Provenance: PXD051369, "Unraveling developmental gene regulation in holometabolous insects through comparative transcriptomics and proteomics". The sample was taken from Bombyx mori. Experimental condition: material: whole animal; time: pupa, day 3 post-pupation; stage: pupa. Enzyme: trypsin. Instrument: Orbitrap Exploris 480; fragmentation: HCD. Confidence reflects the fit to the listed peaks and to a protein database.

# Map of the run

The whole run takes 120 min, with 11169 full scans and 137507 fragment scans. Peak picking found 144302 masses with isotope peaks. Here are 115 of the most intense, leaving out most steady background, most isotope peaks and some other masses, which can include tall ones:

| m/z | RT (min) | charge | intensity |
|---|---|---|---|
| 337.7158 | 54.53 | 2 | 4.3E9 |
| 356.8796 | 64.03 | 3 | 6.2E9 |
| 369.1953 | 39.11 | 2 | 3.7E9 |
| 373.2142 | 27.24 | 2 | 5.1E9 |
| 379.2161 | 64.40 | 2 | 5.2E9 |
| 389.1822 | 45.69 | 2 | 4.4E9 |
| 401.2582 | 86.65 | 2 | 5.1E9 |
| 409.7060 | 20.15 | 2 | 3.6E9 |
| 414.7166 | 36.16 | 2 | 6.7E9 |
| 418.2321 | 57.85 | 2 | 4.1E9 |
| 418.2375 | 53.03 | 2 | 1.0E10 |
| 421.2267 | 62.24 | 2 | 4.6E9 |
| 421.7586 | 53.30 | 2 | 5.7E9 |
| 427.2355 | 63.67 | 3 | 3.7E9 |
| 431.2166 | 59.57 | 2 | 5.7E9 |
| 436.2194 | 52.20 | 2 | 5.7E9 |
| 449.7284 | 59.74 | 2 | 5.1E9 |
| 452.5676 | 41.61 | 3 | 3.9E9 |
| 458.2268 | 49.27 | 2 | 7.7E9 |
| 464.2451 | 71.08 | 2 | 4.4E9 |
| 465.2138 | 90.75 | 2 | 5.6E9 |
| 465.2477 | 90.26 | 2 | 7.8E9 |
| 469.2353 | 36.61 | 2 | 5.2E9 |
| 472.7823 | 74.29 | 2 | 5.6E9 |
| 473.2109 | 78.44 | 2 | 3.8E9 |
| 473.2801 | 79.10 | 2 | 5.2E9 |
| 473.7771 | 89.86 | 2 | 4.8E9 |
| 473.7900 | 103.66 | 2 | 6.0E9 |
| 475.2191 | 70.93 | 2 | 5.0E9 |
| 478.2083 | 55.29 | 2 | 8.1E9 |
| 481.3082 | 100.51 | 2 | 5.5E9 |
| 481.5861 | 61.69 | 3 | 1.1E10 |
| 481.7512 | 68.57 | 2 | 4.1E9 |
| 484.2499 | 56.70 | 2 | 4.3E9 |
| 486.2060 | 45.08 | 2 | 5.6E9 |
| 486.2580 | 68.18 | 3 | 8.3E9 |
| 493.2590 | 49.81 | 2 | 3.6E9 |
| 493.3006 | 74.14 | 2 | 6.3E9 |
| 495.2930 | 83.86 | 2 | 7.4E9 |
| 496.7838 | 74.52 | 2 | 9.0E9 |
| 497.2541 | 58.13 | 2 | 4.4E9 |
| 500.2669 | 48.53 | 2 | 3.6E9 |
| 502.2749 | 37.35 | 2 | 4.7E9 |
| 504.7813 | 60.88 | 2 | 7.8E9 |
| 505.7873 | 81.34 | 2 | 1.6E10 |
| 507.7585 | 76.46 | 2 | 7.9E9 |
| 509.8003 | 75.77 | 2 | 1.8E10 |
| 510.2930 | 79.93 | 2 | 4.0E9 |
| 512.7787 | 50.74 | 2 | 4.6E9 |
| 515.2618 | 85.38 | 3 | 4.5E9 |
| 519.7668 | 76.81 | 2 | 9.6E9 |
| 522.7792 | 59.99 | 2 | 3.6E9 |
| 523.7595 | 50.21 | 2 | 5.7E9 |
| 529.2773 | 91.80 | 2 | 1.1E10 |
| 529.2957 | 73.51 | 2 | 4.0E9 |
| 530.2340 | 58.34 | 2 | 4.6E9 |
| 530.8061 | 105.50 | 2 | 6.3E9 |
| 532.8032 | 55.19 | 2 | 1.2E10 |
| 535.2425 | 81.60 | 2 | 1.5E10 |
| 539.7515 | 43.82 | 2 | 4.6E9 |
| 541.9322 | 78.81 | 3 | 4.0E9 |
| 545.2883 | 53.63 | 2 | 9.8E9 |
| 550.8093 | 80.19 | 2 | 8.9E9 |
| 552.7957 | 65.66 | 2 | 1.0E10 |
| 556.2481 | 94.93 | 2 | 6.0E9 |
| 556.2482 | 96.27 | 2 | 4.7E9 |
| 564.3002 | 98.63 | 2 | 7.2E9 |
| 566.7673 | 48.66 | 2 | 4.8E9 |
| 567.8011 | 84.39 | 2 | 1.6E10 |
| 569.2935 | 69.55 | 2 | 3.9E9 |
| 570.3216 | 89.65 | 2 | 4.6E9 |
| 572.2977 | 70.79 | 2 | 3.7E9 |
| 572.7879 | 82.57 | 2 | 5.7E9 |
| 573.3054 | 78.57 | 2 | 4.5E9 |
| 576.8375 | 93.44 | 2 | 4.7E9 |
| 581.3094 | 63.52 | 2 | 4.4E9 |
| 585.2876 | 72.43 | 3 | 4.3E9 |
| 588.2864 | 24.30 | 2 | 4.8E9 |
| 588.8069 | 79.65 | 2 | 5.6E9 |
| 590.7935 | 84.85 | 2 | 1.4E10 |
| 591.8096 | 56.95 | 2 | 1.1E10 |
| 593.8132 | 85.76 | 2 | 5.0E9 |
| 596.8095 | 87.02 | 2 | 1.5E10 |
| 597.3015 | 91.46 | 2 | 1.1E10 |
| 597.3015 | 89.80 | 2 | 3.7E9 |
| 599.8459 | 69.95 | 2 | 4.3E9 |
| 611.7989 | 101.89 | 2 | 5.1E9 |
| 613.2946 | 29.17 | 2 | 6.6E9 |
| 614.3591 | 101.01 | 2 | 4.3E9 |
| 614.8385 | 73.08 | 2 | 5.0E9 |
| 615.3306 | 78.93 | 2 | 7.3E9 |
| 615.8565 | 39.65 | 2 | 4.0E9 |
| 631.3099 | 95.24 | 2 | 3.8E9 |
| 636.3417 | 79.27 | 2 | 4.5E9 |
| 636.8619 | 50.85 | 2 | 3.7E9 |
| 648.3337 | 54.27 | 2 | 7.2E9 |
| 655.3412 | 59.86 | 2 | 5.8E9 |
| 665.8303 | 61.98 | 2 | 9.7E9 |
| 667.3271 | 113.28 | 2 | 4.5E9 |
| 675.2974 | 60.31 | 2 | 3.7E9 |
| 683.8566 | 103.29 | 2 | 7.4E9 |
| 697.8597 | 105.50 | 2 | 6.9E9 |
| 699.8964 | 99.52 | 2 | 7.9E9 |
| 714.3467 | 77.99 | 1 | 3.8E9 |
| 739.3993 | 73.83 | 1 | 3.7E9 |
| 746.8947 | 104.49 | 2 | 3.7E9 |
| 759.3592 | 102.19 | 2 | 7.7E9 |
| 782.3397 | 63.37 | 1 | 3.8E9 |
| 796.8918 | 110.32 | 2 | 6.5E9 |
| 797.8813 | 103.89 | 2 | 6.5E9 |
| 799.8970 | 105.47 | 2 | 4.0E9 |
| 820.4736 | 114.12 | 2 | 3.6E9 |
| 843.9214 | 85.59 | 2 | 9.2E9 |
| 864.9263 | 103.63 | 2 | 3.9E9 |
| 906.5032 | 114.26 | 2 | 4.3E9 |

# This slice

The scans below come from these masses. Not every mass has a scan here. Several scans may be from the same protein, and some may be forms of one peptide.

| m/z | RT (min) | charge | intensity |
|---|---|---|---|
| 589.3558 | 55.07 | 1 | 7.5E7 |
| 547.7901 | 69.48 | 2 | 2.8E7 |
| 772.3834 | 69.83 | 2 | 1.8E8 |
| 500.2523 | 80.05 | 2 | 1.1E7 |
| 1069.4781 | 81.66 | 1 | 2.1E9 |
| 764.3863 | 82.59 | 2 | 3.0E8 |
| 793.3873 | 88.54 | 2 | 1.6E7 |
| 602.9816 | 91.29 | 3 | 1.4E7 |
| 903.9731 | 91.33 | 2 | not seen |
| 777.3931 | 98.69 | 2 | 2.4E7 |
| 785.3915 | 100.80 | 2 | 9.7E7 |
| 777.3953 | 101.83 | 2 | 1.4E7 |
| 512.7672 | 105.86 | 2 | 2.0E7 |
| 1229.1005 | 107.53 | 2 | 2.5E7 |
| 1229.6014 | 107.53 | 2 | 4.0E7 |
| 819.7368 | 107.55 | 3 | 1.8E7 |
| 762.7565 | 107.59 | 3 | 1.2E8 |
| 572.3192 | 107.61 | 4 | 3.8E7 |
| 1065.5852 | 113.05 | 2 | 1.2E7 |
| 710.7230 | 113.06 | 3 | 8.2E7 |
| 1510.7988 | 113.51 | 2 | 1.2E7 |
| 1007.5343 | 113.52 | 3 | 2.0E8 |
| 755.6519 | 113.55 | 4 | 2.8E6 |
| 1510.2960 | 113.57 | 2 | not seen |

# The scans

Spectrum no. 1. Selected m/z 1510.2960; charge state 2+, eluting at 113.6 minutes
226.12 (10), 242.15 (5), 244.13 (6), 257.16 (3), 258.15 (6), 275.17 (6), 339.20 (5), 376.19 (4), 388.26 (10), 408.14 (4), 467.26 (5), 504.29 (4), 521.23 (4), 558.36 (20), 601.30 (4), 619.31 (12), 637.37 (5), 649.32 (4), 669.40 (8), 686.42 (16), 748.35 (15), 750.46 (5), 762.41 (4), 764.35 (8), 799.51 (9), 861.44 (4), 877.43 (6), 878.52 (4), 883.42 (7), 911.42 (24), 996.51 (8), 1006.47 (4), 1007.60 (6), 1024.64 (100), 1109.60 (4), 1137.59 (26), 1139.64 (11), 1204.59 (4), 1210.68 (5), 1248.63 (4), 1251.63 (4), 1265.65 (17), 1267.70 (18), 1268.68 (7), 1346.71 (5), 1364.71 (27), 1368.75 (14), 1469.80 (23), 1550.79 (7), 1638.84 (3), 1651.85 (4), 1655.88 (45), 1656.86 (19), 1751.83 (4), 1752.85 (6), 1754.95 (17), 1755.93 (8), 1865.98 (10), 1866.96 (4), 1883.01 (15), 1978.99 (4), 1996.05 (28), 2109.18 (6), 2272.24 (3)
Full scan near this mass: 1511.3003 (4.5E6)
Proposed sequence: FLDKDEYIIQVWTTGADPQIQGLLQK - 99%
Protein: Chitooligosaccharidolytic beta-N-acetylglucosaminidase (P49010)
Annotated peaks: 275.17: y2, 388.26: y3, 558.36: y5, 686.42: y6, 799.51: y7, 1139.64: y10, 1210.68: y11, 1267.70: y12, 1368.75: y13, 1469.80: y14, 1655.88: y15, 1754.95: y16, 1883.01: y17, 2109.18: y19, 2272.24: y20, 376.19: b3, 504.29: b4, 619.31: b5, 748.35: b6, 911.42: b7, 1137.59: b9, 1265.65: b10, 1364.71: b11, 1550.79: b12, 1651.85: b13, 257.16: y2-H2O, 258.15: y2-NH3, 669.40: y6-NH3, 1007.60: y9-NH3, 1638.84: y15-NH3, 1865.98: y17-NH3, 601.30: b5-H2O, 1248.63: b10-NH3, 1346.71: b11-H2O, 883.42: a7, 226.12: internal-PQ, 242.15: internal-IQ, 244.13: internal-DK, 339.20: internal-PQI, 408.14: internal-DEY, 467.26: internal-PQIQ, 521.23: internal-DEYI, 637.37: internal-PQIQGL

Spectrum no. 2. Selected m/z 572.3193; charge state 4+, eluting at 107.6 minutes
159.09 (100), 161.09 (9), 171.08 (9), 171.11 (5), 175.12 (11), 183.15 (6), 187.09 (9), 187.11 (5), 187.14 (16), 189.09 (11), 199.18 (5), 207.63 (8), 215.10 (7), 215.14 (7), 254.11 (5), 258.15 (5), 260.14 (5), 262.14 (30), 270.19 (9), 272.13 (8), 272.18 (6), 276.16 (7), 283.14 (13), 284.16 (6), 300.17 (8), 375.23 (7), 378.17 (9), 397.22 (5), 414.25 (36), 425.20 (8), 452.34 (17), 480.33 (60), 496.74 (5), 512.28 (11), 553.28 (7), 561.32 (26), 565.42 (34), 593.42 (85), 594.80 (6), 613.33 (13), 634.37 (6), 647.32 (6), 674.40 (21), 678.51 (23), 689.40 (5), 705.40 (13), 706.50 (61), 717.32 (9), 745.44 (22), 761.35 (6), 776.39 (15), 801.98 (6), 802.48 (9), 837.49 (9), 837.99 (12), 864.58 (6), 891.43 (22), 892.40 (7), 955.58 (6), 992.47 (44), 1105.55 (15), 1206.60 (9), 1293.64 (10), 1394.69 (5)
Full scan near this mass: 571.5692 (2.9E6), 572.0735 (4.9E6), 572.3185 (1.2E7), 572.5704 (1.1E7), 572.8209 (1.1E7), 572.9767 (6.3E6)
Proposed sequence: RLPLILWTSTLTDYTHVEK - 99%
Protein: Chitooligosaccharidolytic beta-N-acetylglucosaminidase (P49010)
Annotated peaks: 276.16: y2, 375.23: y3, 512.28: y4, 613.33: y5, 776.39: y6, 891.43: y7, 992.47: y8, 496.74: y8++, 1105.55: y9, 553.28: y9++, 1206.60: y10, 1293.64: y11, 647.32: y11++, 1394.69: y12, 270.19: b2, 480.33: b4, 593.42: b5, 706.50: b6, 258.15: y2-H2O, 594.80: y10-H2O++, 175.12: b3-H2O++, 452.34: a4, 565.42: a5, 678.51: a6, 161.09: internal-TS-CO, 171.08: internal-TS-H2O, 187.14: internal-TL-CO, 189.09: internal-TS, 215.14: internal-TL, 272.18: internal-LW-CO, 300.17: internal-LW, 159.09: Imm-W
Probable second peptide in the scan: VDYAPGTGPLALFPAAR (3+, m/z 572.64): 215.10: b2, 378.17: b3, 414.25: y4, 561.32: y5, 674.40: y6, 745.44: y7, 761.35: b8, 955.58: y9

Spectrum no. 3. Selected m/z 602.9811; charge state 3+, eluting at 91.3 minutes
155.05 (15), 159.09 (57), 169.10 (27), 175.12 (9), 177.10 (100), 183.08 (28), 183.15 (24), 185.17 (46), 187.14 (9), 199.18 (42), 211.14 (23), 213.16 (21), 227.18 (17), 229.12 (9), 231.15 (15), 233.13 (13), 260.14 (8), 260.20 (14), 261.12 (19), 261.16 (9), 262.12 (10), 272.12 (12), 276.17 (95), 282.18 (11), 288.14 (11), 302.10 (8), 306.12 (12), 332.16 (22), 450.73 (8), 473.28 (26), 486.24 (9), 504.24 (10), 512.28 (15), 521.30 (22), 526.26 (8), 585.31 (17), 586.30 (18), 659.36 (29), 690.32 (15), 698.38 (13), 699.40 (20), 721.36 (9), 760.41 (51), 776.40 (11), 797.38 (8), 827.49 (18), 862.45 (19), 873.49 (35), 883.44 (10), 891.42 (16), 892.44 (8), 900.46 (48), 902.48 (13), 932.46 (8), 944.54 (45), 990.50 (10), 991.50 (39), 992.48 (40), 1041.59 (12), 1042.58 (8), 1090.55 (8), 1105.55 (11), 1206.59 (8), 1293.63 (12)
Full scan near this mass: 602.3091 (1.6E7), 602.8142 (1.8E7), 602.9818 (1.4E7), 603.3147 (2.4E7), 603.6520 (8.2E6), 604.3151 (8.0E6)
Against scan 2, this peptide measures about 479.33 Da lighter. Shared peaks include scan 2's y4, y6, y7, y9, y10 and y11. Moved by the same mass: scan 2's b6 to 227.18 (b2 here).
Proposed sequence: ILWTSTLTDYTHVEK - 95%
Protein: Chitooligosaccharidolytic beta-N-acetylglucosaminidase (P49010)
Annotated peaks: 512.28: y4, 776.40: y6, 891.42: y7, 1105.55: y9, 1206.59: y10, 1293.63: y11, 227.18: b2, 199.18: a2, 159.09: Imm-W

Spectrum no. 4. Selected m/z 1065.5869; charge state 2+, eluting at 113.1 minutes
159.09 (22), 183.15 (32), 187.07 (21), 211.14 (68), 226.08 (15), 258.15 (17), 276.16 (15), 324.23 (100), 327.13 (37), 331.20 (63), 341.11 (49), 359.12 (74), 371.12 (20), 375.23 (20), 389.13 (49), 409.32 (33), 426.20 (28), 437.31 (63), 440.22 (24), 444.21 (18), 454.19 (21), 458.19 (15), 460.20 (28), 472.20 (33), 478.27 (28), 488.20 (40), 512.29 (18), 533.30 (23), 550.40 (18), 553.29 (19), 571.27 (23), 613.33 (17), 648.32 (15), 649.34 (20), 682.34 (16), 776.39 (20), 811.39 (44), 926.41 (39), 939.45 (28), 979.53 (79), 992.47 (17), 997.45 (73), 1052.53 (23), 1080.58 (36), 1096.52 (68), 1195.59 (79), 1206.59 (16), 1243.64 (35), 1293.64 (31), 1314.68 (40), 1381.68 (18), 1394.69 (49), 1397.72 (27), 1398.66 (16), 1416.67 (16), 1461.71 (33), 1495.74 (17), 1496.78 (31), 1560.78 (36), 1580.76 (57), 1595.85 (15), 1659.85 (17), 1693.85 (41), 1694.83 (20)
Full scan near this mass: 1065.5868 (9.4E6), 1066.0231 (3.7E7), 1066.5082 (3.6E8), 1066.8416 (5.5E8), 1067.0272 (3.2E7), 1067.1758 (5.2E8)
Against scan 2, the neutral mass is about 156.09 Da lighter. Shared peaks include that scan's y4, y5, y6, y8, y9++, y10, y11 and y12. Moved by the same mass: that scan's b6 to 550.40 (b5 here).
Proposed sequence: LPLILWTSTLTDYTHVEK - 90%
Protein: Chitooligosaccharidolytic beta-N-acetylglucosaminidase (P49010)
Annotated peaks: 276.16: y2, 375.23: y3, 512.29: y4, 613.33: y5, 776.39: y6, 992.47: y8, 553.29: y9++, 1206.59: y10, 1293.64: y11, 1394.69: y12, 1580.76: y13, 1693.85: y14, 211.14: b2, 324.23: b3, 437.31: b4, 550.40: b5, 258.15: y2-H2O, 183.15: a2, 409.32: a4, 159.09: Imm-W
Probable second peptide in the scan: ADSDVPNDILEEQLYNSVVVADYDSAVEK (3+, m/z 1066.51): 187.07: b2, 389.13: b4, 488.20: b5, 533.30: y5, 648.32: y6, 811.39: y7, 926.41: y8, 997.45: y9, 1096.52: y10, 1195.59: y11, 1495.74: y14

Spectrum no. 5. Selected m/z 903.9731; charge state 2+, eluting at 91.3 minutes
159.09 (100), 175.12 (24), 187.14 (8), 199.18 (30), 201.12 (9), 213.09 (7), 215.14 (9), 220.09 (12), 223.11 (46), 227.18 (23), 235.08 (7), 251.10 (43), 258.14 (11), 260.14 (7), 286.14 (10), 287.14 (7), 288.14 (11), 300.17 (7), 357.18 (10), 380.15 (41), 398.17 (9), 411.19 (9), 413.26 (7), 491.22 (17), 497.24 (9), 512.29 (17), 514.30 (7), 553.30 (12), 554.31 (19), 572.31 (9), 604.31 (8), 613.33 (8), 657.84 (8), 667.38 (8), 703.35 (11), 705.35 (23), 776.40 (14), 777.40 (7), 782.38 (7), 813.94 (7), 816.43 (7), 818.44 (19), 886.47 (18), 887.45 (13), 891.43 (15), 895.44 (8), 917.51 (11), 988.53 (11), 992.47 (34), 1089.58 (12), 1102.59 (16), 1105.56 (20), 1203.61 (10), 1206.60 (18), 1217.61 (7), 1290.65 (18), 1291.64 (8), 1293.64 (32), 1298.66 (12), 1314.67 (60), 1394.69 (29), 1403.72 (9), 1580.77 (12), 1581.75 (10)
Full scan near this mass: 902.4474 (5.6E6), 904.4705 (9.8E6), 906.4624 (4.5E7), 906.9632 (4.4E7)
The same neutral mass as scan 3, at another charge and at about the same time. The peaks in common include scan 3's b2, y4, y6, y7, y9, y10 and y11.
Proposed sequence: ILWTSTLTDYTHVEK - 99%
Protein: Chitooligosaccharidolytic beta-N-acetylglucosaminidase (P49010)
Annotated peaks: 512.29: y4, 613.33: y5, 776.40: y6, 891.43: y7, 992.47: y8, 1105.56: y9, 1206.60: y10, 1293.64: y11, 1394.69: y12, 1580.77: y13, 227.18: b2, 413.26: b3, 514.30: b4, 258.14: y2-H2O, 782.38: y13-NH3++, 199.18: a2, 380.15: internal-TDY, 159.09: Imm-W

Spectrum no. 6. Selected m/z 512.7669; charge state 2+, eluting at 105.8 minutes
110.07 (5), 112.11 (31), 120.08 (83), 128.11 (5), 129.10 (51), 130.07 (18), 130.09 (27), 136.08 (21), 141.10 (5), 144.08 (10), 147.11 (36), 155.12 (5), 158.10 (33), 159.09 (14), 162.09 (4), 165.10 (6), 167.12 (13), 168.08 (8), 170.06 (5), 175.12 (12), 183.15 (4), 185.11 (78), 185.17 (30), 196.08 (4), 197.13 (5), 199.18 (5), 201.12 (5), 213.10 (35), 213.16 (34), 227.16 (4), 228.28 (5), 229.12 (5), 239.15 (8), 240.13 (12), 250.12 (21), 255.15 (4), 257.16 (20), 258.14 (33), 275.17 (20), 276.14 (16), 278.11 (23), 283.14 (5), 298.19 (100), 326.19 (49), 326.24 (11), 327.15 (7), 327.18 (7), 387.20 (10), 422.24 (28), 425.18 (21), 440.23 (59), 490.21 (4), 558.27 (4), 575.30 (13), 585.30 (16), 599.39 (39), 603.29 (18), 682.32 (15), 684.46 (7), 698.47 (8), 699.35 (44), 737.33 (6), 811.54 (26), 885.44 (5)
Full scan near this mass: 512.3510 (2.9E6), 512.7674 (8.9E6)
Proposed sequence: (+26.02)-LWNYFQK - 90%
Protein: Chitooligosaccharidolytic beta-N-acetylglucosaminidase (P49010)
Annotated peaks: 147.11: y1, 275.17: y2, 422.24: y3, 585.30: y4, 699.35: y5, 326.19: b2, 440.23: b3, 603.29: b4, 129.10: y1-H2O, 130.09: y1-NH3, 257.16: y2-H2O, 258.14: y2-NH3, 682.32: y5-NH3, 112.11: a1, 298.19: a2, 575.30: a4, 250.12: internal-NY-CO, 276.14: internal-FQ, 278.11: internal-NY, 425.18: internal-NYF, 120.08: Imm-F, 136.08: Imm-Y, 159.09: Imm-W

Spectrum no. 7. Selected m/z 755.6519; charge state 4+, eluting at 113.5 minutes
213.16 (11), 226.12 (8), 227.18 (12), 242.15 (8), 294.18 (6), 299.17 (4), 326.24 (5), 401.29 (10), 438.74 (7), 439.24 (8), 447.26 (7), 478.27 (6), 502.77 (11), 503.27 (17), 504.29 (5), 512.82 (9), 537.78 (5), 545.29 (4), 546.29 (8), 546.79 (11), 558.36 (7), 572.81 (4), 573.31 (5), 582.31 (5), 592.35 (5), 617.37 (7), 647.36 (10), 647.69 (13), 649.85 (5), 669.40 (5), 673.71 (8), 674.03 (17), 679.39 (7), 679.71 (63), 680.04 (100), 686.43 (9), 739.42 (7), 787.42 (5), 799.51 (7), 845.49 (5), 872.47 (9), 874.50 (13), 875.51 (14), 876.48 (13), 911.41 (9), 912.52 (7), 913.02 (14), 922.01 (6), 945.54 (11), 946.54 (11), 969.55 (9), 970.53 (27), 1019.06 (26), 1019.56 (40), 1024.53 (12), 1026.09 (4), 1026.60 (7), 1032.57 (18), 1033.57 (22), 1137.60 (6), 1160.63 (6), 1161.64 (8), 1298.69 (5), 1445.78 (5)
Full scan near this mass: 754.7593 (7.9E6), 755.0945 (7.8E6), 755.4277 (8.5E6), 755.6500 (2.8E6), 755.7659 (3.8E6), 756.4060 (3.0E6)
Same neutral mass as scan 1, in a different charge state and at about the same time. Recurring here: that scan's b4, b7, b9, y5, y6 and y7.
Proposed sequence: FLDKDEYIIQVWTTGADPQIQGLLQK - 60%
Protein: Chitooligosaccharidolytic beta-N-acetylglucosaminidase (P49010), if the peptide is right
Annotated peaks: 558.36: y5, 686.43: y6, 799.51: y7, 512.82: y9++, 504.29: b4, 911.41: b7, 1137.60: b9, 669.40: y6-NH3

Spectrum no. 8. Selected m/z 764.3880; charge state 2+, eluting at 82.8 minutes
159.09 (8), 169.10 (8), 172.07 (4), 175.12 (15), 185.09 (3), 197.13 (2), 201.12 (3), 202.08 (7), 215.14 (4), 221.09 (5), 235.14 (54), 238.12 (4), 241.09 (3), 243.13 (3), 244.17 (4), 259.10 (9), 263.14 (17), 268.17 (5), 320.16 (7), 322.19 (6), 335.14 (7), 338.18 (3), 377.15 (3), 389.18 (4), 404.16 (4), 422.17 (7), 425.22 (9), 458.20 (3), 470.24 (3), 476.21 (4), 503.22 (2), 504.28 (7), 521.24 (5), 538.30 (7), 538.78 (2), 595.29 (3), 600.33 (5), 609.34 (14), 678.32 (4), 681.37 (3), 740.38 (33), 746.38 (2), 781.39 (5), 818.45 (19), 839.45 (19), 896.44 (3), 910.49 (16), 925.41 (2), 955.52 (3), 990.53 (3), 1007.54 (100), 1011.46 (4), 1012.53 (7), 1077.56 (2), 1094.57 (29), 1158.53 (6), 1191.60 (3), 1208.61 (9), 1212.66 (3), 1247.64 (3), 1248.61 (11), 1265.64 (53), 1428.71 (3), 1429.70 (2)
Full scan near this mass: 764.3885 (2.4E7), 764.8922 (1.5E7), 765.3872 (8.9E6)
Proposed sequence: VYGNSPAVMALSYR - 99%
Protein: Chitooligosaccharidolytic beta-N-acetylglucosaminidase (P49010)
Annotated peaks: 175.12: y1, 338.18: y2, 425.22: y3, 538.30: y4, 609.34: y5, 740.38: y6, 839.45: y7, 910.49: y8, 1007.54: y9, 504.28: y9++, 1094.57: y10, 1208.61: y11, 1265.64: y12, 1428.71: y13, 263.14: b2, 320.16: b3, 521.24: b5, 538.78: y10-H2O++, 1191.60: y11-NH3, 1248.61: y12-NH3, 235.14: a2, 169.10: internal-PA, 172.07: internal-GN, 185.09: internal-SP, 201.12: internal-LS, 202.08: internal-NS, 221.09: internal-YG, 241.09: internal-GNS-H2O, 259.10: internal-GNS, 268.17: internal-PAV, 335.14: internal-YGN, 422.17: internal-YGNS, 470.24: internal-PAVMA

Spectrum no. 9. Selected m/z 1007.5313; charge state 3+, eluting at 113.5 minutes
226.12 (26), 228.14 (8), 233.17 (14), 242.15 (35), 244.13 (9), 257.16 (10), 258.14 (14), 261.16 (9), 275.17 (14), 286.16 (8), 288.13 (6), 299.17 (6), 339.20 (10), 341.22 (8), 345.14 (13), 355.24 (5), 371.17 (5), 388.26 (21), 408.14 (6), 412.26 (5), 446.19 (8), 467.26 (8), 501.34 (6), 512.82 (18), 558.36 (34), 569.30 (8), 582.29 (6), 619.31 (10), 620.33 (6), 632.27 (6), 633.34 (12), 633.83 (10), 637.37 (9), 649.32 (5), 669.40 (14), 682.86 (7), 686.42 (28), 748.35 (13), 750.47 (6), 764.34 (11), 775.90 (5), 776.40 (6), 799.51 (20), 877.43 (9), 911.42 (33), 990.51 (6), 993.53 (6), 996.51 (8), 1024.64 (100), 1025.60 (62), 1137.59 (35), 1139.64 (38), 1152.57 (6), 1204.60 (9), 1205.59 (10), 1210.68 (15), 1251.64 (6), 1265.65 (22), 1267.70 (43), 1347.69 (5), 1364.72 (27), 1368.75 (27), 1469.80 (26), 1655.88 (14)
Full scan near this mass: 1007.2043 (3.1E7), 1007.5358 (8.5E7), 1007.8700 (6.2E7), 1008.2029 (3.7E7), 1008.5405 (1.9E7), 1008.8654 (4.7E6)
Proposed sequence: FLDKDEYIIQVWTTGADPQIQGLLQK with an M+1 precursor - 98%
Protein: Chitooligosaccharidolytic beta-N-acetylglucosaminidase (P49010)
Annotated peaks: 275.17: y2, 388.26: y3, 501.34: y4, 558.36: y5, 686.42: y6, 799.51: y7, 1139.64: y10, 1210.68: y11, 1267.70: y12, 1368.75: y13, 1469.80: y14, 1655.88: y15, 261.16: b2, 619.31: b5, 748.35: b6, 911.42: b7, 1137.59: b9, 569.30: b9++, 1265.65: b10, 1364.72: b11, 682.86: b11++, 775.90: b12++, 257.16: y2-H2O, 258.14: y2-NH3, 669.40: y6-NH3, 244.13: b4-NH3++, 1347.69: b11-NH3, 233.17: a2, 226.12: internal-PQ, 228.14: internal-QV, 242.15: internal-IQ, 286.16: internal-VW, 288.13: internal-WT, 299.17: internal-IQG, 339.20: internal-PQI, 341.22: internal-IQV, 345.14: internal-TGAD, 355.24: internal-IIQ, 408.14: internal-DEY, 412.26: internal-IQGL, 467.26: internal-PQIQ, 637.37: internal-PQIQGL, 776.40: b12++ iso1

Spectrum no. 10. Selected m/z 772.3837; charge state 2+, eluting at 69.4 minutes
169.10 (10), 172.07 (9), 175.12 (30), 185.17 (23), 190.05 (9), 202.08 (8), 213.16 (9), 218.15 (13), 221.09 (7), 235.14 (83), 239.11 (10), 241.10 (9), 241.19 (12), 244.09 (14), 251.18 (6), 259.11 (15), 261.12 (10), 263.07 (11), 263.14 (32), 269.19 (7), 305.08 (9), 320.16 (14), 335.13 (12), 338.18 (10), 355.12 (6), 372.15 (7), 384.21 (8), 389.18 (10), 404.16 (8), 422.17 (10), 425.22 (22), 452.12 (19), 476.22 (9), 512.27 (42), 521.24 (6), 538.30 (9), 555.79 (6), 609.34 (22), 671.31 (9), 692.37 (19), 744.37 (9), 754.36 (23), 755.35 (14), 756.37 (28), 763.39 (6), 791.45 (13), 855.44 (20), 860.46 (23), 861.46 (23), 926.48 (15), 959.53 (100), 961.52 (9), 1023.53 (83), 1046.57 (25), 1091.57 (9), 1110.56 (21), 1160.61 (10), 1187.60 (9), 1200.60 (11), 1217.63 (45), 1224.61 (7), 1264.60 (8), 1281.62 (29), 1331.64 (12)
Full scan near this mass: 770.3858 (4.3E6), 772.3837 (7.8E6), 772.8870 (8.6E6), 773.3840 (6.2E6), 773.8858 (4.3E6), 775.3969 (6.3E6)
Relative to scan 8, the neutral mass is about 15.99 Da heavier. Recurring here: that scan's b2, b3, b5, y1, y2, y3, y4 and y5. Moved by the same mass, divided by the ion's charge: that scan's y6 to 756.37, y7 to 855.44, y8 to 926.48, y9 to 1023.53, y9++ to 512.27.
Proposed sequence: VYGNSPAVM(+15.99)ALSYR - 99%
Protein: Chitooligosaccharidolytic beta-N-acetylglucosaminidase (P49010)
Annotated peaks: 175.12: y1, 338.18: y2, 425.22: y3, 538.30: y4, 609.34: y5, 756.37: y6, 855.44: y7, 926.48: y8, 1023.53: y9, 512.27: y9++, 1110.56: y10, 555.79: y10++, 1224.61: y11, 1281.62: y12, 263.14: b2, 320.16: b3, 521.24: b5, 692.37: y6-CH4SO, 791.45: y7-CH4SO, 959.53: y9-CH4SO, 1046.57: y10-CH4SO, 1160.61: y11-CH4SO, 1217.63: y12-CH4SO, 1264.60: y12-NH3, 671.31: b7-H2O, 235.14: a2, 169.10: internal-PA, 172.07: internal-GN, 202.08: internal-NS, 221.09: internal-YG, 241.10: internal-GNS-H2O, 259.11: internal-GNS, 335.13: internal-YGN, 422.17: internal-YGNS

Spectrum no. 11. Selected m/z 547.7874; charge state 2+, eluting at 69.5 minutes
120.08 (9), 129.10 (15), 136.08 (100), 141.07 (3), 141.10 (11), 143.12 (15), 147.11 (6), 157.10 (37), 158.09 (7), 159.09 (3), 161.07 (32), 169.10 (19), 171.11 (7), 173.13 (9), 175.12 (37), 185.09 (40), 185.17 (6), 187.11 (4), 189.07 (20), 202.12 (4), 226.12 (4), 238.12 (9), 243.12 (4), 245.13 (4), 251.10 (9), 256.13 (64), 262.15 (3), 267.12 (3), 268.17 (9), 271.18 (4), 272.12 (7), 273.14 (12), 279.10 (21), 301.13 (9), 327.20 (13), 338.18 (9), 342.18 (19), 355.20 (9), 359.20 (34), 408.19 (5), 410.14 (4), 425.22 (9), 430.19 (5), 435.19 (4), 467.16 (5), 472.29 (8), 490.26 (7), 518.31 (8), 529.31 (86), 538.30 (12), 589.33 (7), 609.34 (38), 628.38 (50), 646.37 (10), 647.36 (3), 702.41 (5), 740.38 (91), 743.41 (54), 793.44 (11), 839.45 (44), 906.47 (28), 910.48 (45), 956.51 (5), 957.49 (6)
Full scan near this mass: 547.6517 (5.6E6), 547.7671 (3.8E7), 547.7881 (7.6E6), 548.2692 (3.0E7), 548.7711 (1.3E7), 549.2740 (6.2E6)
Compared with scan 8, this peptide measures about 433.20 Da lighter. The peaks in common include that scan's y1, y2, y3, y4, y5, y6, y7 and y8.
Proposed sequence: SPAVMALSYR - 99%
Protein: Chitooligosaccharidolytic beta-N-acetylglucosaminidase (P49010)
Annotated peaks: 175.12: y1, 338.18: y2, 425.22: y3, 538.30: y4, 609.34: y5, 740.38: y6, 839.45: y7, 910.48: y8, 185.09: b2, 256.13: b3, 355.20: b4, 158.09: y1-NH3, 408.19: y3-NH3, 238.12: b3-H2O, 157.10: a2, 327.20: a4, 141.10: internal-PA-CO, 143.12: internal-AV-CO, 169.10: internal-PA, 171.11: internal-AV, 251.10: internal-SY, 268.17: internal-PAV, 136.08: Imm-Y

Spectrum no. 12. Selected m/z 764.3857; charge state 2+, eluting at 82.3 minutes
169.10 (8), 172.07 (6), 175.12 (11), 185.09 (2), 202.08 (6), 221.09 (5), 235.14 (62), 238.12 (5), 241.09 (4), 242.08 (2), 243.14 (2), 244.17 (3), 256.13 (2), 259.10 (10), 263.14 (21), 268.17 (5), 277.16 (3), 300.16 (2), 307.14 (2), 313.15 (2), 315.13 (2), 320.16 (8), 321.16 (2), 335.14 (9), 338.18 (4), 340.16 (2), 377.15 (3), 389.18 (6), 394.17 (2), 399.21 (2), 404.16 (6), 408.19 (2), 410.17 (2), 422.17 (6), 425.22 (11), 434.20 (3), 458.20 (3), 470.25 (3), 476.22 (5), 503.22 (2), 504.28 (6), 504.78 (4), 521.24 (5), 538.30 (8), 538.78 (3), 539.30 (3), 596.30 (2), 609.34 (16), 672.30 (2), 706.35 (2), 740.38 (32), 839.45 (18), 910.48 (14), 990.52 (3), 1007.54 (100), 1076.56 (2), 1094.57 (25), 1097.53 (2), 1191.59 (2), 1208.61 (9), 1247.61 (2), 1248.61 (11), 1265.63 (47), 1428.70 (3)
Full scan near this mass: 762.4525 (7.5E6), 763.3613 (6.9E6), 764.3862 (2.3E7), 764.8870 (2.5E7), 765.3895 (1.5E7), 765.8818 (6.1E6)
Same precursor as scan 8. Shared peaks include that scan's y6, y7, y8, y9, y10, y11, y12 and y13.
Proposed sequence: VYGNSPAVMALSYR - 99%
Protein: Chitooligosaccharidolytic beta-N-acetylglucosaminidase (P49010)
Annotated peaks: 175.12: y1, 338.18: y2, 425.22: y3, 538.30: y4, 609.34: y5, 740.38: y6, 839.45: y7, 910.48: y8, 1007.54: y9, 1094.57: y10, 1208.61: y11, 1265.63: y12, 1428.70: y13, 263.14: b2, 320.16: b3, 434.20: b4, 521.24: b5, 321.16: y2-NH3, 408.19: y3-NH3, 990.52: y9-NH3, 1076.56: y10-H2O, 538.78: y10-H2O++, 1191.59: y11-NH3, 596.30: y11-NH3++, 1247.61: y12-H2O, 1248.61: y12-NH3, 706.35: y13-NH3++, 503.22: b5-H2O, 672.30: b7-NH3, 235.14: a2, 169.10: internal-PA, 172.07: internal-GN, 185.09: internal-SP, 202.08: internal-NS, 221.09: internal-YG, 238.12: internal-SPA-H2O, 241.09: internal-GNS-H2O, 256.13: internal-SPA, 259.10: internal-GNS, 268.17: internal-PAV, 335.14: internal-YGN, 399.21: internal-PAVM, 422.17: internal-YGNS, 470.25: internal-PAVMA

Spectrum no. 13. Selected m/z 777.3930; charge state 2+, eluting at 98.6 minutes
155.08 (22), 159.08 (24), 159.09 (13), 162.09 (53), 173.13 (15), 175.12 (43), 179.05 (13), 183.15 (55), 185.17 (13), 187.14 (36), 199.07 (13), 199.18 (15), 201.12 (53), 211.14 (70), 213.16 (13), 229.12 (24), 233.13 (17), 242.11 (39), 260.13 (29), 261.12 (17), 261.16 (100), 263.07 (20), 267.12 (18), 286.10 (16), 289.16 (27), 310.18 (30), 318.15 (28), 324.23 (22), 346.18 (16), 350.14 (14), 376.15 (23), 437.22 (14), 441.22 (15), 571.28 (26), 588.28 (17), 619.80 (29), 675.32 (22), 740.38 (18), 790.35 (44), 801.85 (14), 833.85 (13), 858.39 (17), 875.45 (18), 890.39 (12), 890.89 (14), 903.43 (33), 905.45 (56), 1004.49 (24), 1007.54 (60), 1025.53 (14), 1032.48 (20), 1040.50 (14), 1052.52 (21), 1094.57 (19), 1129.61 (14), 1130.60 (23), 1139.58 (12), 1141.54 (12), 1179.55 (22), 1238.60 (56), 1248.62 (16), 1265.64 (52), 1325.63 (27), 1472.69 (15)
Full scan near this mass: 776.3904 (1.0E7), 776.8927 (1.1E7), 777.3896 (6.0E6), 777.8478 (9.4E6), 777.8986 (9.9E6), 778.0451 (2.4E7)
Proposed sequence: (+26.02)-VYGNSPAVMALSYR - 35%
Protein: Chitooligosaccharidolytic beta-N-acetylglucosaminidase (P49010), if the peptide is right
Annotated peaks: 175.12: y1, 740.38: y6, 1007.54: y9, 1094.57: y10, 1265.64: y12, 289.16: b2, 346.18: b3, 1248.62: y12-NH3, 261.16: a2

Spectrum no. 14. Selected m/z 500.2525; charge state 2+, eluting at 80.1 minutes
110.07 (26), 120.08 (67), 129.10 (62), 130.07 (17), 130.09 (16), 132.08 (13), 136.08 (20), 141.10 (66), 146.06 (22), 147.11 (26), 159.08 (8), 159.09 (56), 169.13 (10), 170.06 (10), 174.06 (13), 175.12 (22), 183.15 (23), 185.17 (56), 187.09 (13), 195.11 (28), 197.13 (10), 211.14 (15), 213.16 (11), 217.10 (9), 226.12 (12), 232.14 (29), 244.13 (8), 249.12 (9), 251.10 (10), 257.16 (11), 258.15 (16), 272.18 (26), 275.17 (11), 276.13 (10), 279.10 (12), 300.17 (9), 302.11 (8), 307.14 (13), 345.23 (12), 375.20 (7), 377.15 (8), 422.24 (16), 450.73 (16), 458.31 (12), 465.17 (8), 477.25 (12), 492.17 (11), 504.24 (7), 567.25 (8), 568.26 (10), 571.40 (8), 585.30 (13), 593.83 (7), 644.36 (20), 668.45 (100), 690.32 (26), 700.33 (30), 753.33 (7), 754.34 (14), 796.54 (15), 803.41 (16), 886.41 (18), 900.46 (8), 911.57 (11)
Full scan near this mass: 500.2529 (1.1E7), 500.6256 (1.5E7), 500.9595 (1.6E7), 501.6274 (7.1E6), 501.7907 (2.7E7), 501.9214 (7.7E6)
Compared with scan 6, the neutral mass is about 25.03 Da lighter. Shared peaks include scan 6's y1, y2, y3 and y4.
Proposed sequence: LWN(+0.98)YFQK - 99%
Protein: Chitooligosaccharidolytic beta-N-acetylglucosaminidase (P49010)
Annotated peaks: 147.11: y1, 275.17: y2, 422.24: y3, 585.30: y4, 700.33: y5, 886.41: y6, 300.17: b2, 129.10: y1-H2O, 130.09: y1-NH3, 257.16: y2-H2O, 258.15: y2-NH3, 272.18: a2, 465.17: internal-WN(+0.98)Y, 120.08: Imm-F, 136.08: Imm-Y, 159.09: Imm-W

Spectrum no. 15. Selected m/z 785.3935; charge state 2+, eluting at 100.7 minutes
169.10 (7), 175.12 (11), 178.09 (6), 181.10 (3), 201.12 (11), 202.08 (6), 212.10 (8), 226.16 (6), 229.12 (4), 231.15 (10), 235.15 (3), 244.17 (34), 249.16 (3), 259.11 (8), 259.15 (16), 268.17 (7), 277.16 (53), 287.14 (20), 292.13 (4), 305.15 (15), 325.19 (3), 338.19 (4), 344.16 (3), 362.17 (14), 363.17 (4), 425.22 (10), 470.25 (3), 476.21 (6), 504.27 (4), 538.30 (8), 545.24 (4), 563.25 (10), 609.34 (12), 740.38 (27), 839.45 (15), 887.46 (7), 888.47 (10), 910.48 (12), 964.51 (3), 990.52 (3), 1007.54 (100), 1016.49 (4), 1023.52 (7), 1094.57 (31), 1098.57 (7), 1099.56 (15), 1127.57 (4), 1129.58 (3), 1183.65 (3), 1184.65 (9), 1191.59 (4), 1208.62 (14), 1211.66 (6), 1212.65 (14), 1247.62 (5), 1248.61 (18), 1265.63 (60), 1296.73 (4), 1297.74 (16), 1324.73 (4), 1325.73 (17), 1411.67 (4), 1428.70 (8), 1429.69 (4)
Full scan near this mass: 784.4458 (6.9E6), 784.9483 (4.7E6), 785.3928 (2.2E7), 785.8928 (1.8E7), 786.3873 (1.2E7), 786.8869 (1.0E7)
Compared with scan 8, this peptide measures about 42.01 Da heavier. Recurring here: that scan's y7, y8, y9, y9++, y10, y11, y12 and y13. Moved by the same mass: that scan's b2 to 305.15, b3 to 362.17, b5 to 563.25.
Proposed sequence: (+42.01)-VYGNSPAVMALSYR - 70%
Protein: Chitooligosaccharidolytic beta-N-acetylglucosaminidase (P49010), if the peptide is right
Annotated peaks: 175.12: y1, 338.19: y2, 425.22: y3, 538.30: y4, 609.34: y5, 740.38: y6, 839.45: y7, 910.48: y8, 1007.54: y9, 504.27: y9++, 1094.57: y10, 1208.62: y11, 1265.63: y12, 1428.70: y13, 305.15: b2, 362.17: b3, 476.21: b4, 563.25: b5, 990.52: y9-NH3, 1191.59: y11-NH3, 1247.62: y12-H2O, 1248.61: y12-NH3, 1411.67: y13-NH3, 287.14: b2-H2O, 344.16: b3-H2O, 545.24: b5-H2O, 277.16: a2, 169.10: internal-PA, 201.12: internal-LS, 202.08: internal-NS, 259.11: internal-GNS, 268.17: internal-PAV, 470.25: internal-PAVMA

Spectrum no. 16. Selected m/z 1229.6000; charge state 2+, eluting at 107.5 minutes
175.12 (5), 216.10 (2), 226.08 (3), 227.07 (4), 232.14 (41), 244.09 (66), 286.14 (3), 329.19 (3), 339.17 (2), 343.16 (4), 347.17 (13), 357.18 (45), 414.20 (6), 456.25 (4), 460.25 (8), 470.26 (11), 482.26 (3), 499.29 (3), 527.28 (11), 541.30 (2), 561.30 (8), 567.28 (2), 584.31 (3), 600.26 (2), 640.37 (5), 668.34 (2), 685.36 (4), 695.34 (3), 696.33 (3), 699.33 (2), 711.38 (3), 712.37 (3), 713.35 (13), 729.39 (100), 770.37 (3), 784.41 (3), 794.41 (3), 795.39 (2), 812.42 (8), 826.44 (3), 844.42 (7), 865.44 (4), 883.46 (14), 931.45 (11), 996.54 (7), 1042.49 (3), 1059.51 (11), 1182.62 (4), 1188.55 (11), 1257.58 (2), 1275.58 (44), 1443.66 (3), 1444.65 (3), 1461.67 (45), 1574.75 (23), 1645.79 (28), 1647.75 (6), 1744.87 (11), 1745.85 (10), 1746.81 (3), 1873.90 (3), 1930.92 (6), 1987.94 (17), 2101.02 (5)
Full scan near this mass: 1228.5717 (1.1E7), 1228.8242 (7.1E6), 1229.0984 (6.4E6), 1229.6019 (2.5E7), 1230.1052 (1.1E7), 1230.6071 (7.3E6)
Proposed sequence: DQILGGEVALWSEQSDPATLDGR with an M+1 precursor - 99%
Protein: Chitooligosaccharidolytic beta-N-acetylglucosaminidase (P49010)
Annotated peaks: 175.12: y1, 232.14: y2, 347.17: y3, 460.25: y4, 561.30: y5, 729.39: y7, 844.42: y8, 931.45: y9, 1059.51: y10, 1188.55: y11, 1275.58: y12, 1461.67: y13, 1574.75: y14, 1645.79: y15, 1744.87: y16, 1873.90: y17, 1930.92: y18, 1987.94: y19, 2101.02: y20, 244.09: b2, 357.18: b3, 470.26: b4, 527.28: b5, 584.31: b6, 713.35: b7, 812.42: b8, 883.46: b9, 996.54: b10, 1182.62: b11, 711.38: y7-H2O, 712.37: y7-NH3, 1257.58: y12-H2O, 1443.66: y13-H2O, 1444.65: y13-NH3, 226.08: b2-H2O, 227.07: b2-NH3, 339.17: b3-H2O, 567.28: b6-NH3, 695.34: b7-H2O, 696.33: b7-NH3, 794.41: b8-H2O, 795.39: b8-NH3, 865.44: b9-H2O, 216.10: a2, 329.19: a3, 499.29: a5, 286.14: internal-GEV, 343.16: internal-GGEV

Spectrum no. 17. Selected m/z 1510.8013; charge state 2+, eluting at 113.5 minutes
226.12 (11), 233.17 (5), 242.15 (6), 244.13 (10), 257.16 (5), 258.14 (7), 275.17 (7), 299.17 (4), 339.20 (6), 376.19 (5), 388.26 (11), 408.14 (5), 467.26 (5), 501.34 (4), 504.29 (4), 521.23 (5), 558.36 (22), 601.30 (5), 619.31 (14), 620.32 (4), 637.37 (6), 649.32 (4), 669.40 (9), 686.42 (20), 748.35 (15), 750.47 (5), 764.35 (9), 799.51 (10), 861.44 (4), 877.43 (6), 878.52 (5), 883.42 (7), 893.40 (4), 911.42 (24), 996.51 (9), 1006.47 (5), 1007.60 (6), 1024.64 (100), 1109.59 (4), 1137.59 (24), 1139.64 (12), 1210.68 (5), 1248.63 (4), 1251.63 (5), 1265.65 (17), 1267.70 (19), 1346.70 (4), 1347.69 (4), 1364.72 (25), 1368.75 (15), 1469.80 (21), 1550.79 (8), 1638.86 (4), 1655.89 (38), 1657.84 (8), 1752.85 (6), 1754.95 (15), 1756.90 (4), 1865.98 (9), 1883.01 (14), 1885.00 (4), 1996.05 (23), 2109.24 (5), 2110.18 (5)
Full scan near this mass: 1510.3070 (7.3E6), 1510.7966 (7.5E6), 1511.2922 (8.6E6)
Proposed sequence: FLDKDEYIIQVWTTGADPQIQGLLQK with an M+1 precursor - 99%
Protein: Chitooligosaccharidolytic beta-N-acetylglucosaminidase (P49010)
Annotated peaks: 275.17: y2, 388.26: y3, 501.34: y4, 558.36: y5, 686.42: y6, 799.51: y7, 1139.64: y10, 1210.68: y11, 1267.70: y12, 1368.75: y13, 1469.80: y14, 1655.89: y15, 1754.95: y16, 1883.01: y17, 376.19: b3, 504.29: b4, 619.31: b5, 748.35: b6, 911.42: b7, 1137.59: b9, 1265.65: b10, 1364.72: b11, 1550.79: b12, 257.16: y2-H2O, 258.14: y2-NH3, 669.40: y6-NH3, 1638.86: y15-NH3, 1865.98: y17-NH3, 601.30: b5-H2O, 893.40: b7-H2O, 1248.63: b10-NH3, 1346.70: b11-H2O, 1347.69: b11-NH3, 233.17: a2, 883.42: a7, 1109.59: a9, 226.12: internal-PQ, 242.15: internal-IQ, 244.13: internal-DK, 299.17: internal-IQG, 339.20: internal-PQI, 408.14: internal-DEY, 467.26: internal-PQIQ, 521.23: internal-DEYI, 637.37: internal-PQIQGL

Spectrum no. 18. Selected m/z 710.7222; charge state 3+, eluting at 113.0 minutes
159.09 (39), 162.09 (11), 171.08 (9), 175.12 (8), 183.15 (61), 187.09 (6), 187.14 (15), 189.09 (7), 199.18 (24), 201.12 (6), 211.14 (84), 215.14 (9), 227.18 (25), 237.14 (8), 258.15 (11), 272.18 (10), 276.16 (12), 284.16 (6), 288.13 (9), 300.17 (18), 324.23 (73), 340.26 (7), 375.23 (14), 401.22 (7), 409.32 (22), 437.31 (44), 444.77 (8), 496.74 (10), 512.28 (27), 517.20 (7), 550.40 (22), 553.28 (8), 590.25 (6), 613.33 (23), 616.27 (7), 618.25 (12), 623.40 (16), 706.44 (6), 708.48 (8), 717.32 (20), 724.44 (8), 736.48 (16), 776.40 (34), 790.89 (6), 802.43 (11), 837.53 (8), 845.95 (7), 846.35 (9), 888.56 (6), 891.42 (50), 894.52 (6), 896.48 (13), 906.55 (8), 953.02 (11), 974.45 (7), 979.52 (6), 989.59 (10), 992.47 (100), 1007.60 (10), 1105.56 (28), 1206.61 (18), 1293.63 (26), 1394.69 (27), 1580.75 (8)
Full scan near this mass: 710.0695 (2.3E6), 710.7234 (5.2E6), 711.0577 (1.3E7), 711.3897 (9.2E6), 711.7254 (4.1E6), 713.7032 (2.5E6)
Same neutral mass as scan 4, at another charge and at about the same time. Shared peaks include scan 4's y4, y5, y6, y8, y10, y11, y12 and y13.
Proposed sequence: LPLILWTSTLTDYTHVEK - 99%
Protein: Chitooligosaccharidolytic beta-N-acetylglucosaminidase (P49010)
Annotated peaks: 276.16: y2, 375.23: y3, 512.28: y4, 613.33: y5, 776.40: y6, 891.42: y7, 992.47: y8, 496.74: y8++, 1105.56: y9, 1206.61: y10, 1293.63: y11, 1394.69: y12, 1580.75: y13, 790.89: y13++, 211.14: b2, 324.23: b3, 437.31: b4, 550.40: b5, 736.48: b6, 837.53: b7, 258.15: y2-H2O, 974.45: y8-H2O, 906.55: b8-H2O, 1007.60: b9-H2O, 183.15: a2, 409.32: a4, 708.48: a6, 171.08: internal-TS-H2O, 187.14: internal-TL-CO, 189.09: internal-TS, 199.18: internal-LI-CO, 215.14: internal-TL, 227.18: internal-LI, 237.14: internal-HV, 272.18: internal-LW-CO, 288.13: internal-WT, 300.17: internal-LW, 340.26: internal-LIL, 401.22: internal-LWT, 517.20: internal-DYTH, 623.40: internal-PLILW, 724.44: internal-PLILWT, 159.09: Imm-W

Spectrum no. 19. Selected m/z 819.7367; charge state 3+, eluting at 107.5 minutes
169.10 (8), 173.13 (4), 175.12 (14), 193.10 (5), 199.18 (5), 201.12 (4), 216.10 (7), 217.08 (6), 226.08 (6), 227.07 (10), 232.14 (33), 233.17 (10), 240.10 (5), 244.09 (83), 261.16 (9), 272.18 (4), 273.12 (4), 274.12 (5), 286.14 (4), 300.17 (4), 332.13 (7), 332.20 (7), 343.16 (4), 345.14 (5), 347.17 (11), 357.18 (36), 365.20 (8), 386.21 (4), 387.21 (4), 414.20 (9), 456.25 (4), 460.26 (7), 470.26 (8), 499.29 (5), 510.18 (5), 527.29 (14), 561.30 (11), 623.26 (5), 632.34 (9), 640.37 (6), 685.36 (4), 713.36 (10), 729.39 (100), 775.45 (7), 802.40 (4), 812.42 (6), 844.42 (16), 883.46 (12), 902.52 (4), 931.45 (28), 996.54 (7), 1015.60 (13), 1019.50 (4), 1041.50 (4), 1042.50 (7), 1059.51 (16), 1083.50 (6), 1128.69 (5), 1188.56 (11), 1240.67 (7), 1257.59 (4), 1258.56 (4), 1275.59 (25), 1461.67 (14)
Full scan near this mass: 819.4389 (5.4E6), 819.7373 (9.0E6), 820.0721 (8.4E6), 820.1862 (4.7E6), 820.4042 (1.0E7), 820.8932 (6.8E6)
Proposed sequence: DQILGGEVALWSEQSDPATLDGR - 99%
Protein: Chitooligosaccharidolytic beta-N-acetylglucosaminidase (P49010)
Annotated peaks: 175.12: y1, 232.14: y2, 347.17: y3, 460.26: y4, 561.30: y5, 632.34: y6, 729.39: y7, 365.20: y7++, 844.42: y8, 931.45: y9, 1059.51: y10, 1188.56: y11, 1275.59: y12, 1461.67: y13, 244.09: b2, 357.18: b3, 470.26: b4, 527.29: b5, 713.36: b7, 812.42: b8, 883.46: b9, 996.54: b10, 414.20: y8-NH3++, 1041.50: y10-H2O, 1258.56: y12-NH3, 226.08: b2-H2O, 227.07: b2-NH3, 216.10: a2, 169.10: internal-PA, 217.08: internal-SE, 272.18: internal-LW-CO, 286.14: internal-GEV, 300.17: internal-LW, 343.16: internal-GGEV, 345.14: internal-SEQ

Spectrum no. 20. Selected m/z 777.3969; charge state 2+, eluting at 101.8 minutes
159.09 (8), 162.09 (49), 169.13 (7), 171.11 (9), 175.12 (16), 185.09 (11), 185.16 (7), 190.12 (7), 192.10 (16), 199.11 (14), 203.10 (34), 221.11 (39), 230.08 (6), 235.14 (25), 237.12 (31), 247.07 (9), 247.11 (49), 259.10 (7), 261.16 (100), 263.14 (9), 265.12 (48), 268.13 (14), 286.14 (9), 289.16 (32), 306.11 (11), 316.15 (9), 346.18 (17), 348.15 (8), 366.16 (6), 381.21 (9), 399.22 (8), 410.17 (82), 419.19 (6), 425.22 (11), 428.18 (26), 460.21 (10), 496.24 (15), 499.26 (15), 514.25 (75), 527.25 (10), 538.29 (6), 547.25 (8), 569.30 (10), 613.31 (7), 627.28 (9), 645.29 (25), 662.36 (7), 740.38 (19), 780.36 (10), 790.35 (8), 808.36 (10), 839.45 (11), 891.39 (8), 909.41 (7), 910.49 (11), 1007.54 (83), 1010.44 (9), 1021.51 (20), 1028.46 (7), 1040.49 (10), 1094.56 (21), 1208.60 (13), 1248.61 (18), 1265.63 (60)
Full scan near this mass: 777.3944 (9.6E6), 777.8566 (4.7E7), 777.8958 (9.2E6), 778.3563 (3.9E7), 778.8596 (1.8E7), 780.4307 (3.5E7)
Relative to scan 8, the neutral mass is about 26.02 Da heavier. Recurring here: scan 8's y4, y6, y7, y8, y9, y10, y11 and y12. Shifted by that mass: scan 8's b2 to 289.16, b3 to 346.18, b5 to 547.25.
Proposed sequence: (+26.02)-VYGNSPAVMALSYR - 80%
Protein: Chitooligosaccharidolytic beta-N-acetylglucosaminidase (P49010), if the peptide is right
Annotated peaks: 175.12: y1, 425.22: y3, 538.29: y4, 740.38: y6, 839.45: y7, 910.49: y8, 1007.54: y9, 1094.56: y10, 1208.60: y11, 1265.63: y12, 289.16: b2, 346.18: b3, 460.21: b4, 547.25: b5, 1248.61: y12-NH3, 627.28: b6-NH3, 261.16: a2, 259.10: internal-GNS

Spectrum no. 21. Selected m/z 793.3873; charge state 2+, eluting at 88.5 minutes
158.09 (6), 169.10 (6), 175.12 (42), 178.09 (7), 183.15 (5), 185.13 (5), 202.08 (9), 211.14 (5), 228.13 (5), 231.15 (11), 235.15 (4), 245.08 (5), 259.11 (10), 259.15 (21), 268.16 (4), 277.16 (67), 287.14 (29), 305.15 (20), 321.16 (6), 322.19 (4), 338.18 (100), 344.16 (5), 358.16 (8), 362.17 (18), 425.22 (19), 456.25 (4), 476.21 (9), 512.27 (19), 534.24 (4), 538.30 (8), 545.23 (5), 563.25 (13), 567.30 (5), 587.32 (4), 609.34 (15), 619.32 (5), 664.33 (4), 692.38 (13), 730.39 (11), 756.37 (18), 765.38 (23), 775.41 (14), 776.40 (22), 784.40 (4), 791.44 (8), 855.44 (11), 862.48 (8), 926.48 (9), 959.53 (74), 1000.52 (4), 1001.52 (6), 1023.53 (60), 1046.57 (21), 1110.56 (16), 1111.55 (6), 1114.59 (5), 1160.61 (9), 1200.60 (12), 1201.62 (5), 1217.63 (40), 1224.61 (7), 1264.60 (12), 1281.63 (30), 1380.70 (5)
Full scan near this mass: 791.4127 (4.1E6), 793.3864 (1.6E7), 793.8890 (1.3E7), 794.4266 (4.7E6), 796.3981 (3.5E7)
Relative to scan 10, this peptide measures about 42.01 Da heavier. Shared peaks include that scan's y6, y7, y8, y9, y9++, y10, y11 and y12. Shifted by that mass: scan 10's b2 to 305.15, b3 to 362.17, b5 to 563.25.
Proposed sequence: (+42.01)-VYGNSPAVM(+15.99)ALSYR - 80%
Protein: Chitooligosaccharidolytic beta-N-acetylglucosaminidase (P49010), if the peptide is right
Annotated peaks: 175.12: y1, 338.18: y2, 425.22: y3, 538.30: y4, 609.34: y5, 756.37: y6, 855.44: y7, 926.48: y8, 1023.53: y9, 512.27: y9++, 1110.56: y10, 1224.61: y11, 1281.63: y12, 305.15: b2, 362.17: b3, 476.21: b4, 563.25: b5, 158.09: y1-NH3, 321.16: y2-NH3, 692.38: y6-CH4SO, 791.44: y7-CH4SO, 862.48: y8-CH4SO, 959.53: y9-CH4SO, 1046.57: y10-CH4SO, 1160.61: y11-CH4SO, 1217.63: y12-CH4SO, 1264.60: y12-NH3, 1380.70: y13-CH4SO, 287.14: b2-H2O, 344.16: b3-H2O, 545.23: b5-H2O, 277.16: a2, 169.10: internal-PA, 185.13: internal-AL, 202.08: internal-NS, 259.11: internal-GNS, 268.16: internal-PAV

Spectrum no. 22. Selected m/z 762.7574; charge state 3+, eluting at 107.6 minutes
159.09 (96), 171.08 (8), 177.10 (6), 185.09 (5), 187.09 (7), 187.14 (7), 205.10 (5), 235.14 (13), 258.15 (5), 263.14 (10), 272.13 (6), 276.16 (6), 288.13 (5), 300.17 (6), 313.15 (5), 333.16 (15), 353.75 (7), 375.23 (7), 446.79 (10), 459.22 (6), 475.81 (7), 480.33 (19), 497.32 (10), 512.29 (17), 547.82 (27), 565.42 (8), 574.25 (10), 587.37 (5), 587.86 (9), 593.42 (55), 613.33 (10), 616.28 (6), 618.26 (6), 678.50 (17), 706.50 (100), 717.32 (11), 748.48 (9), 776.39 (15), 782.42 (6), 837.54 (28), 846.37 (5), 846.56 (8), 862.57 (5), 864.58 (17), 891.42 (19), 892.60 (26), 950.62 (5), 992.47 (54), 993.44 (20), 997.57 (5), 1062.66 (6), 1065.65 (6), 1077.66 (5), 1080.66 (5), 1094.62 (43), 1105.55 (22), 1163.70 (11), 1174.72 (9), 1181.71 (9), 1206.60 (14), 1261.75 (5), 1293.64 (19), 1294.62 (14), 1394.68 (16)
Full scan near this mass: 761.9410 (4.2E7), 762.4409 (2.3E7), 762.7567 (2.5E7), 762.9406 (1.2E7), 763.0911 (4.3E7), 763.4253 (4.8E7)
Same neutral mass as scan 2, in a different charge state and at about the same time. Recurring here: scan 2's y5, y6, y7, y8, y9, y10, y11 and y12.
Proposed sequence: RLPLILWTSTLTDYTHVEK - 99%
Protein: Chitooligosaccharidolytic beta-N-acetylglucosaminidase (P49010)
Annotated peaks: 276.16: y2, 375.23: y3, 512.29: y4, 613.33: y5, 776.39: y6, 891.42: y7, 992.47: y8, 1105.55: y9, 1206.60: y10, 1293.64: y11, 1394.68: y12, 480.33: b4, 593.42: b5, 706.50: b6, 353.75: b6++, 446.79: b7++, 497.32: b8++, 1080.66: b9, 1181.71: b10, 258.15: y2-H2O, 1163.70: b10-H2O, 565.42: a5, 678.50: a6, 288.13: internal-WT, 300.17: internal-LW, 159.09: Imm-W

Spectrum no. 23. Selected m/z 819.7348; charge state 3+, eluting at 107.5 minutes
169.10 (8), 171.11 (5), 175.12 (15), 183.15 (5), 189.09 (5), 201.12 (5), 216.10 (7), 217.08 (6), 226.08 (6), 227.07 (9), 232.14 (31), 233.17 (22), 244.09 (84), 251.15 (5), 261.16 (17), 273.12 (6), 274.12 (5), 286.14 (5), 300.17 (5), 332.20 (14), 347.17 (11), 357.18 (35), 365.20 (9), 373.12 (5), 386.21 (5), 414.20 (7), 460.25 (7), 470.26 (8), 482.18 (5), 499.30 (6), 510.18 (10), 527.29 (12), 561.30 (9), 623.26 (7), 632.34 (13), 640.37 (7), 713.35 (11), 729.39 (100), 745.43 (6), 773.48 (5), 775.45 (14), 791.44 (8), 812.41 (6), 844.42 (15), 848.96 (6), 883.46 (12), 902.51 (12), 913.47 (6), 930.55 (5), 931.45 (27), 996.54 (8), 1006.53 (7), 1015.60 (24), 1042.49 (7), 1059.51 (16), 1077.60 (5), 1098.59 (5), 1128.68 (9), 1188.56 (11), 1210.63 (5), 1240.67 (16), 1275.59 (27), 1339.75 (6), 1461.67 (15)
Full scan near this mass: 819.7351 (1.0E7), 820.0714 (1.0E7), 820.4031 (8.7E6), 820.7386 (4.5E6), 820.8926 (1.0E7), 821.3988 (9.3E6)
Same precursor as scan 19 and at about the same time. The peaks in common include that scan's y7, y7++, y8, y9, y10, y11, y12 and y13.
Proposed sequence: DQILGGEVALWSEQSDPATLDGR - 99%
Protein: Chitooligosaccharidolytic beta-N-acetylglucosaminidase (P49010)
Annotated peaks: 175.12: y1, 232.14: y2, 347.17: y3, 460.25: y4, 561.30: y5, 632.34: y6, 729.39: y7, 365.20: y7++, 844.42: y8, 931.45: y9, 1059.51: y10, 1188.56: y11, 1275.59: y12, 1461.67: y13, 244.09: b2, 357.18: b3, 470.26: b4, 527.29: b5, 713.35: b7, 812.41: b8, 883.46: b9, 996.54: b10, 414.20: y8-NH3++, 1042.49: y10-NH3, 226.08: b2-H2O, 227.07: b2-NH3, 216.10: a2, 169.10: internal-PA, 171.11: internal-LG, 189.09: internal-SE-CO, 217.08: internal-SE, 286.14: internal-GEV, 300.17: internal-LW

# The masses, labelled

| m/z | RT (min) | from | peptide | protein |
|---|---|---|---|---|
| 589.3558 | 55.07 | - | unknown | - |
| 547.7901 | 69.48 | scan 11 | SPAVMALSYR | Chitooligosaccharidolytic beta-N-acetylglucosaminidase (P49010) |
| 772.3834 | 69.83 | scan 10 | VYGNSPAVM(+15.99)ALSYR | Chitooligosaccharidolytic beta-N-acetylglucosaminidase (P49010) |
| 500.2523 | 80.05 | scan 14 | LWN(+0.98)YFQK | Chitooligosaccharidolytic beta-N-acetylglucosaminidase (P49010) |
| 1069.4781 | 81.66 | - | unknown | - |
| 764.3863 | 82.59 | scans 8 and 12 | VYGNSPAVMALSYR | Chitooligosaccharidolytic beta-N-acetylglucosaminidase (P49010) |
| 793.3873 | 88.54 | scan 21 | (+42.01)-VYGNSPAVM(+15.99)ALSYR (uncertain) | Chitooligosaccharidolytic beta-N-acetylglucosaminidase (P49010), if the peptide is right |
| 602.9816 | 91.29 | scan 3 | ILWTSTLTDYTHVEK | Chitooligosaccharidolytic beta-N-acetylglucosaminidase (P49010) |
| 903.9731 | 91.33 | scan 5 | ILWTSTLTDYTHVEK | Chitooligosaccharidolytic beta-N-acetylglucosaminidase (P49010) |
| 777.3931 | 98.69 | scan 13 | (+26.02)-VYGNSPAVMALSYR (only a guess) | Chitooligosaccharidolytic beta-N-acetylglucosaminidase (P49010), if the peptide is right |
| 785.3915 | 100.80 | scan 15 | (+42.01)-VYGNSPAVMALSYR (uncertain) | Chitooligosaccharidolytic beta-N-acetylglucosaminidase (P49010), if the peptide is right |
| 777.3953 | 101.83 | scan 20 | (+26.02)-VYGNSPAVMALSYR (uncertain) | Chitooligosaccharidolytic beta-N-acetylglucosaminidase (P49010), if the peptide is right |
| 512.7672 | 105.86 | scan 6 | (+26.02)-LWNYFQK | Chitooligosaccharidolytic beta-N-acetylglucosaminidase (P49010) |
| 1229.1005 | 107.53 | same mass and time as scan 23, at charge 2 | DQILGGEVALWSEQSDPATLDGR | Chitooligosaccharidolytic beta-N-acetylglucosaminidase (P49010) |
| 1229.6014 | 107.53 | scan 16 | DQILGGEVALWSEQSDPATLDGR with an M+1 precursor | Chitooligosaccharidolytic beta-N-acetylglucosaminidase (P49010) |
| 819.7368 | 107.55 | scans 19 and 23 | DQILGGEVALWSEQSDPATLDGR | Chitooligosaccharidolytic beta-N-acetylglucosaminidase (P49010) |
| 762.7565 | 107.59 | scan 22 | RLPLILWTSTLTDYTHVEK | Chitooligosaccharidolytic beta-N-acetylglucosaminidase (P49010) |
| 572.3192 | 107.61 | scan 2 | RLPLILWTSTLTDYTHVEK | Chitooligosaccharidolytic beta-N-acetylglucosaminidase (P49010) |
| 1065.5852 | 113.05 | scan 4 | LPLILWTSTLTDYTHVEK | Chitooligosaccharidolytic beta-N-acetylglucosaminidase (P49010) |
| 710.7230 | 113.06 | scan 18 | LPLILWTSTLTDYTHVEK | Chitooligosaccharidolytic beta-N-acetylglucosaminidase (P49010) |
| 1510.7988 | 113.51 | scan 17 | FLDKDEYIIQVWTTGADPQIQGLLQK with an M+1 precursor | Chitooligosaccharidolytic beta-N-acetylglucosaminidase (P49010) |
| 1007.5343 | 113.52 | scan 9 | FLDKDEYIIQVWTTGADPQIQGLLQK with an M+1 precursor | Chitooligosaccharidolytic beta-N-acetylglucosaminidase (P49010) |
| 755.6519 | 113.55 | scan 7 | FLDKDEYIIQVWTTGADPQIQGLLQK (uncertain) | Chitooligosaccharidolytic beta-N-acetylglucosaminidase (P49010), if the peptide is right |
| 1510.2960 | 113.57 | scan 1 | FLDKDEYIIQVWTTGADPQIQGLLQK | Chitooligosaccharidolytic beta-N-acetylglucosaminidase (P49010) |

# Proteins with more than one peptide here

- Scans 1, 2, 3, 4, 5, 6, 8, 9, 10, 11, 12, 14, 16, 17, 18, 19, 22 and 23: 8 peptides of Chitooligosaccharidolytic beta-N-acetylglucosaminidase (P49010). These scans cover residues 401-407, 420-464 and 502-538 of its 596 residues. Scans 7, 13, 15, 20 and 21 may belong here too.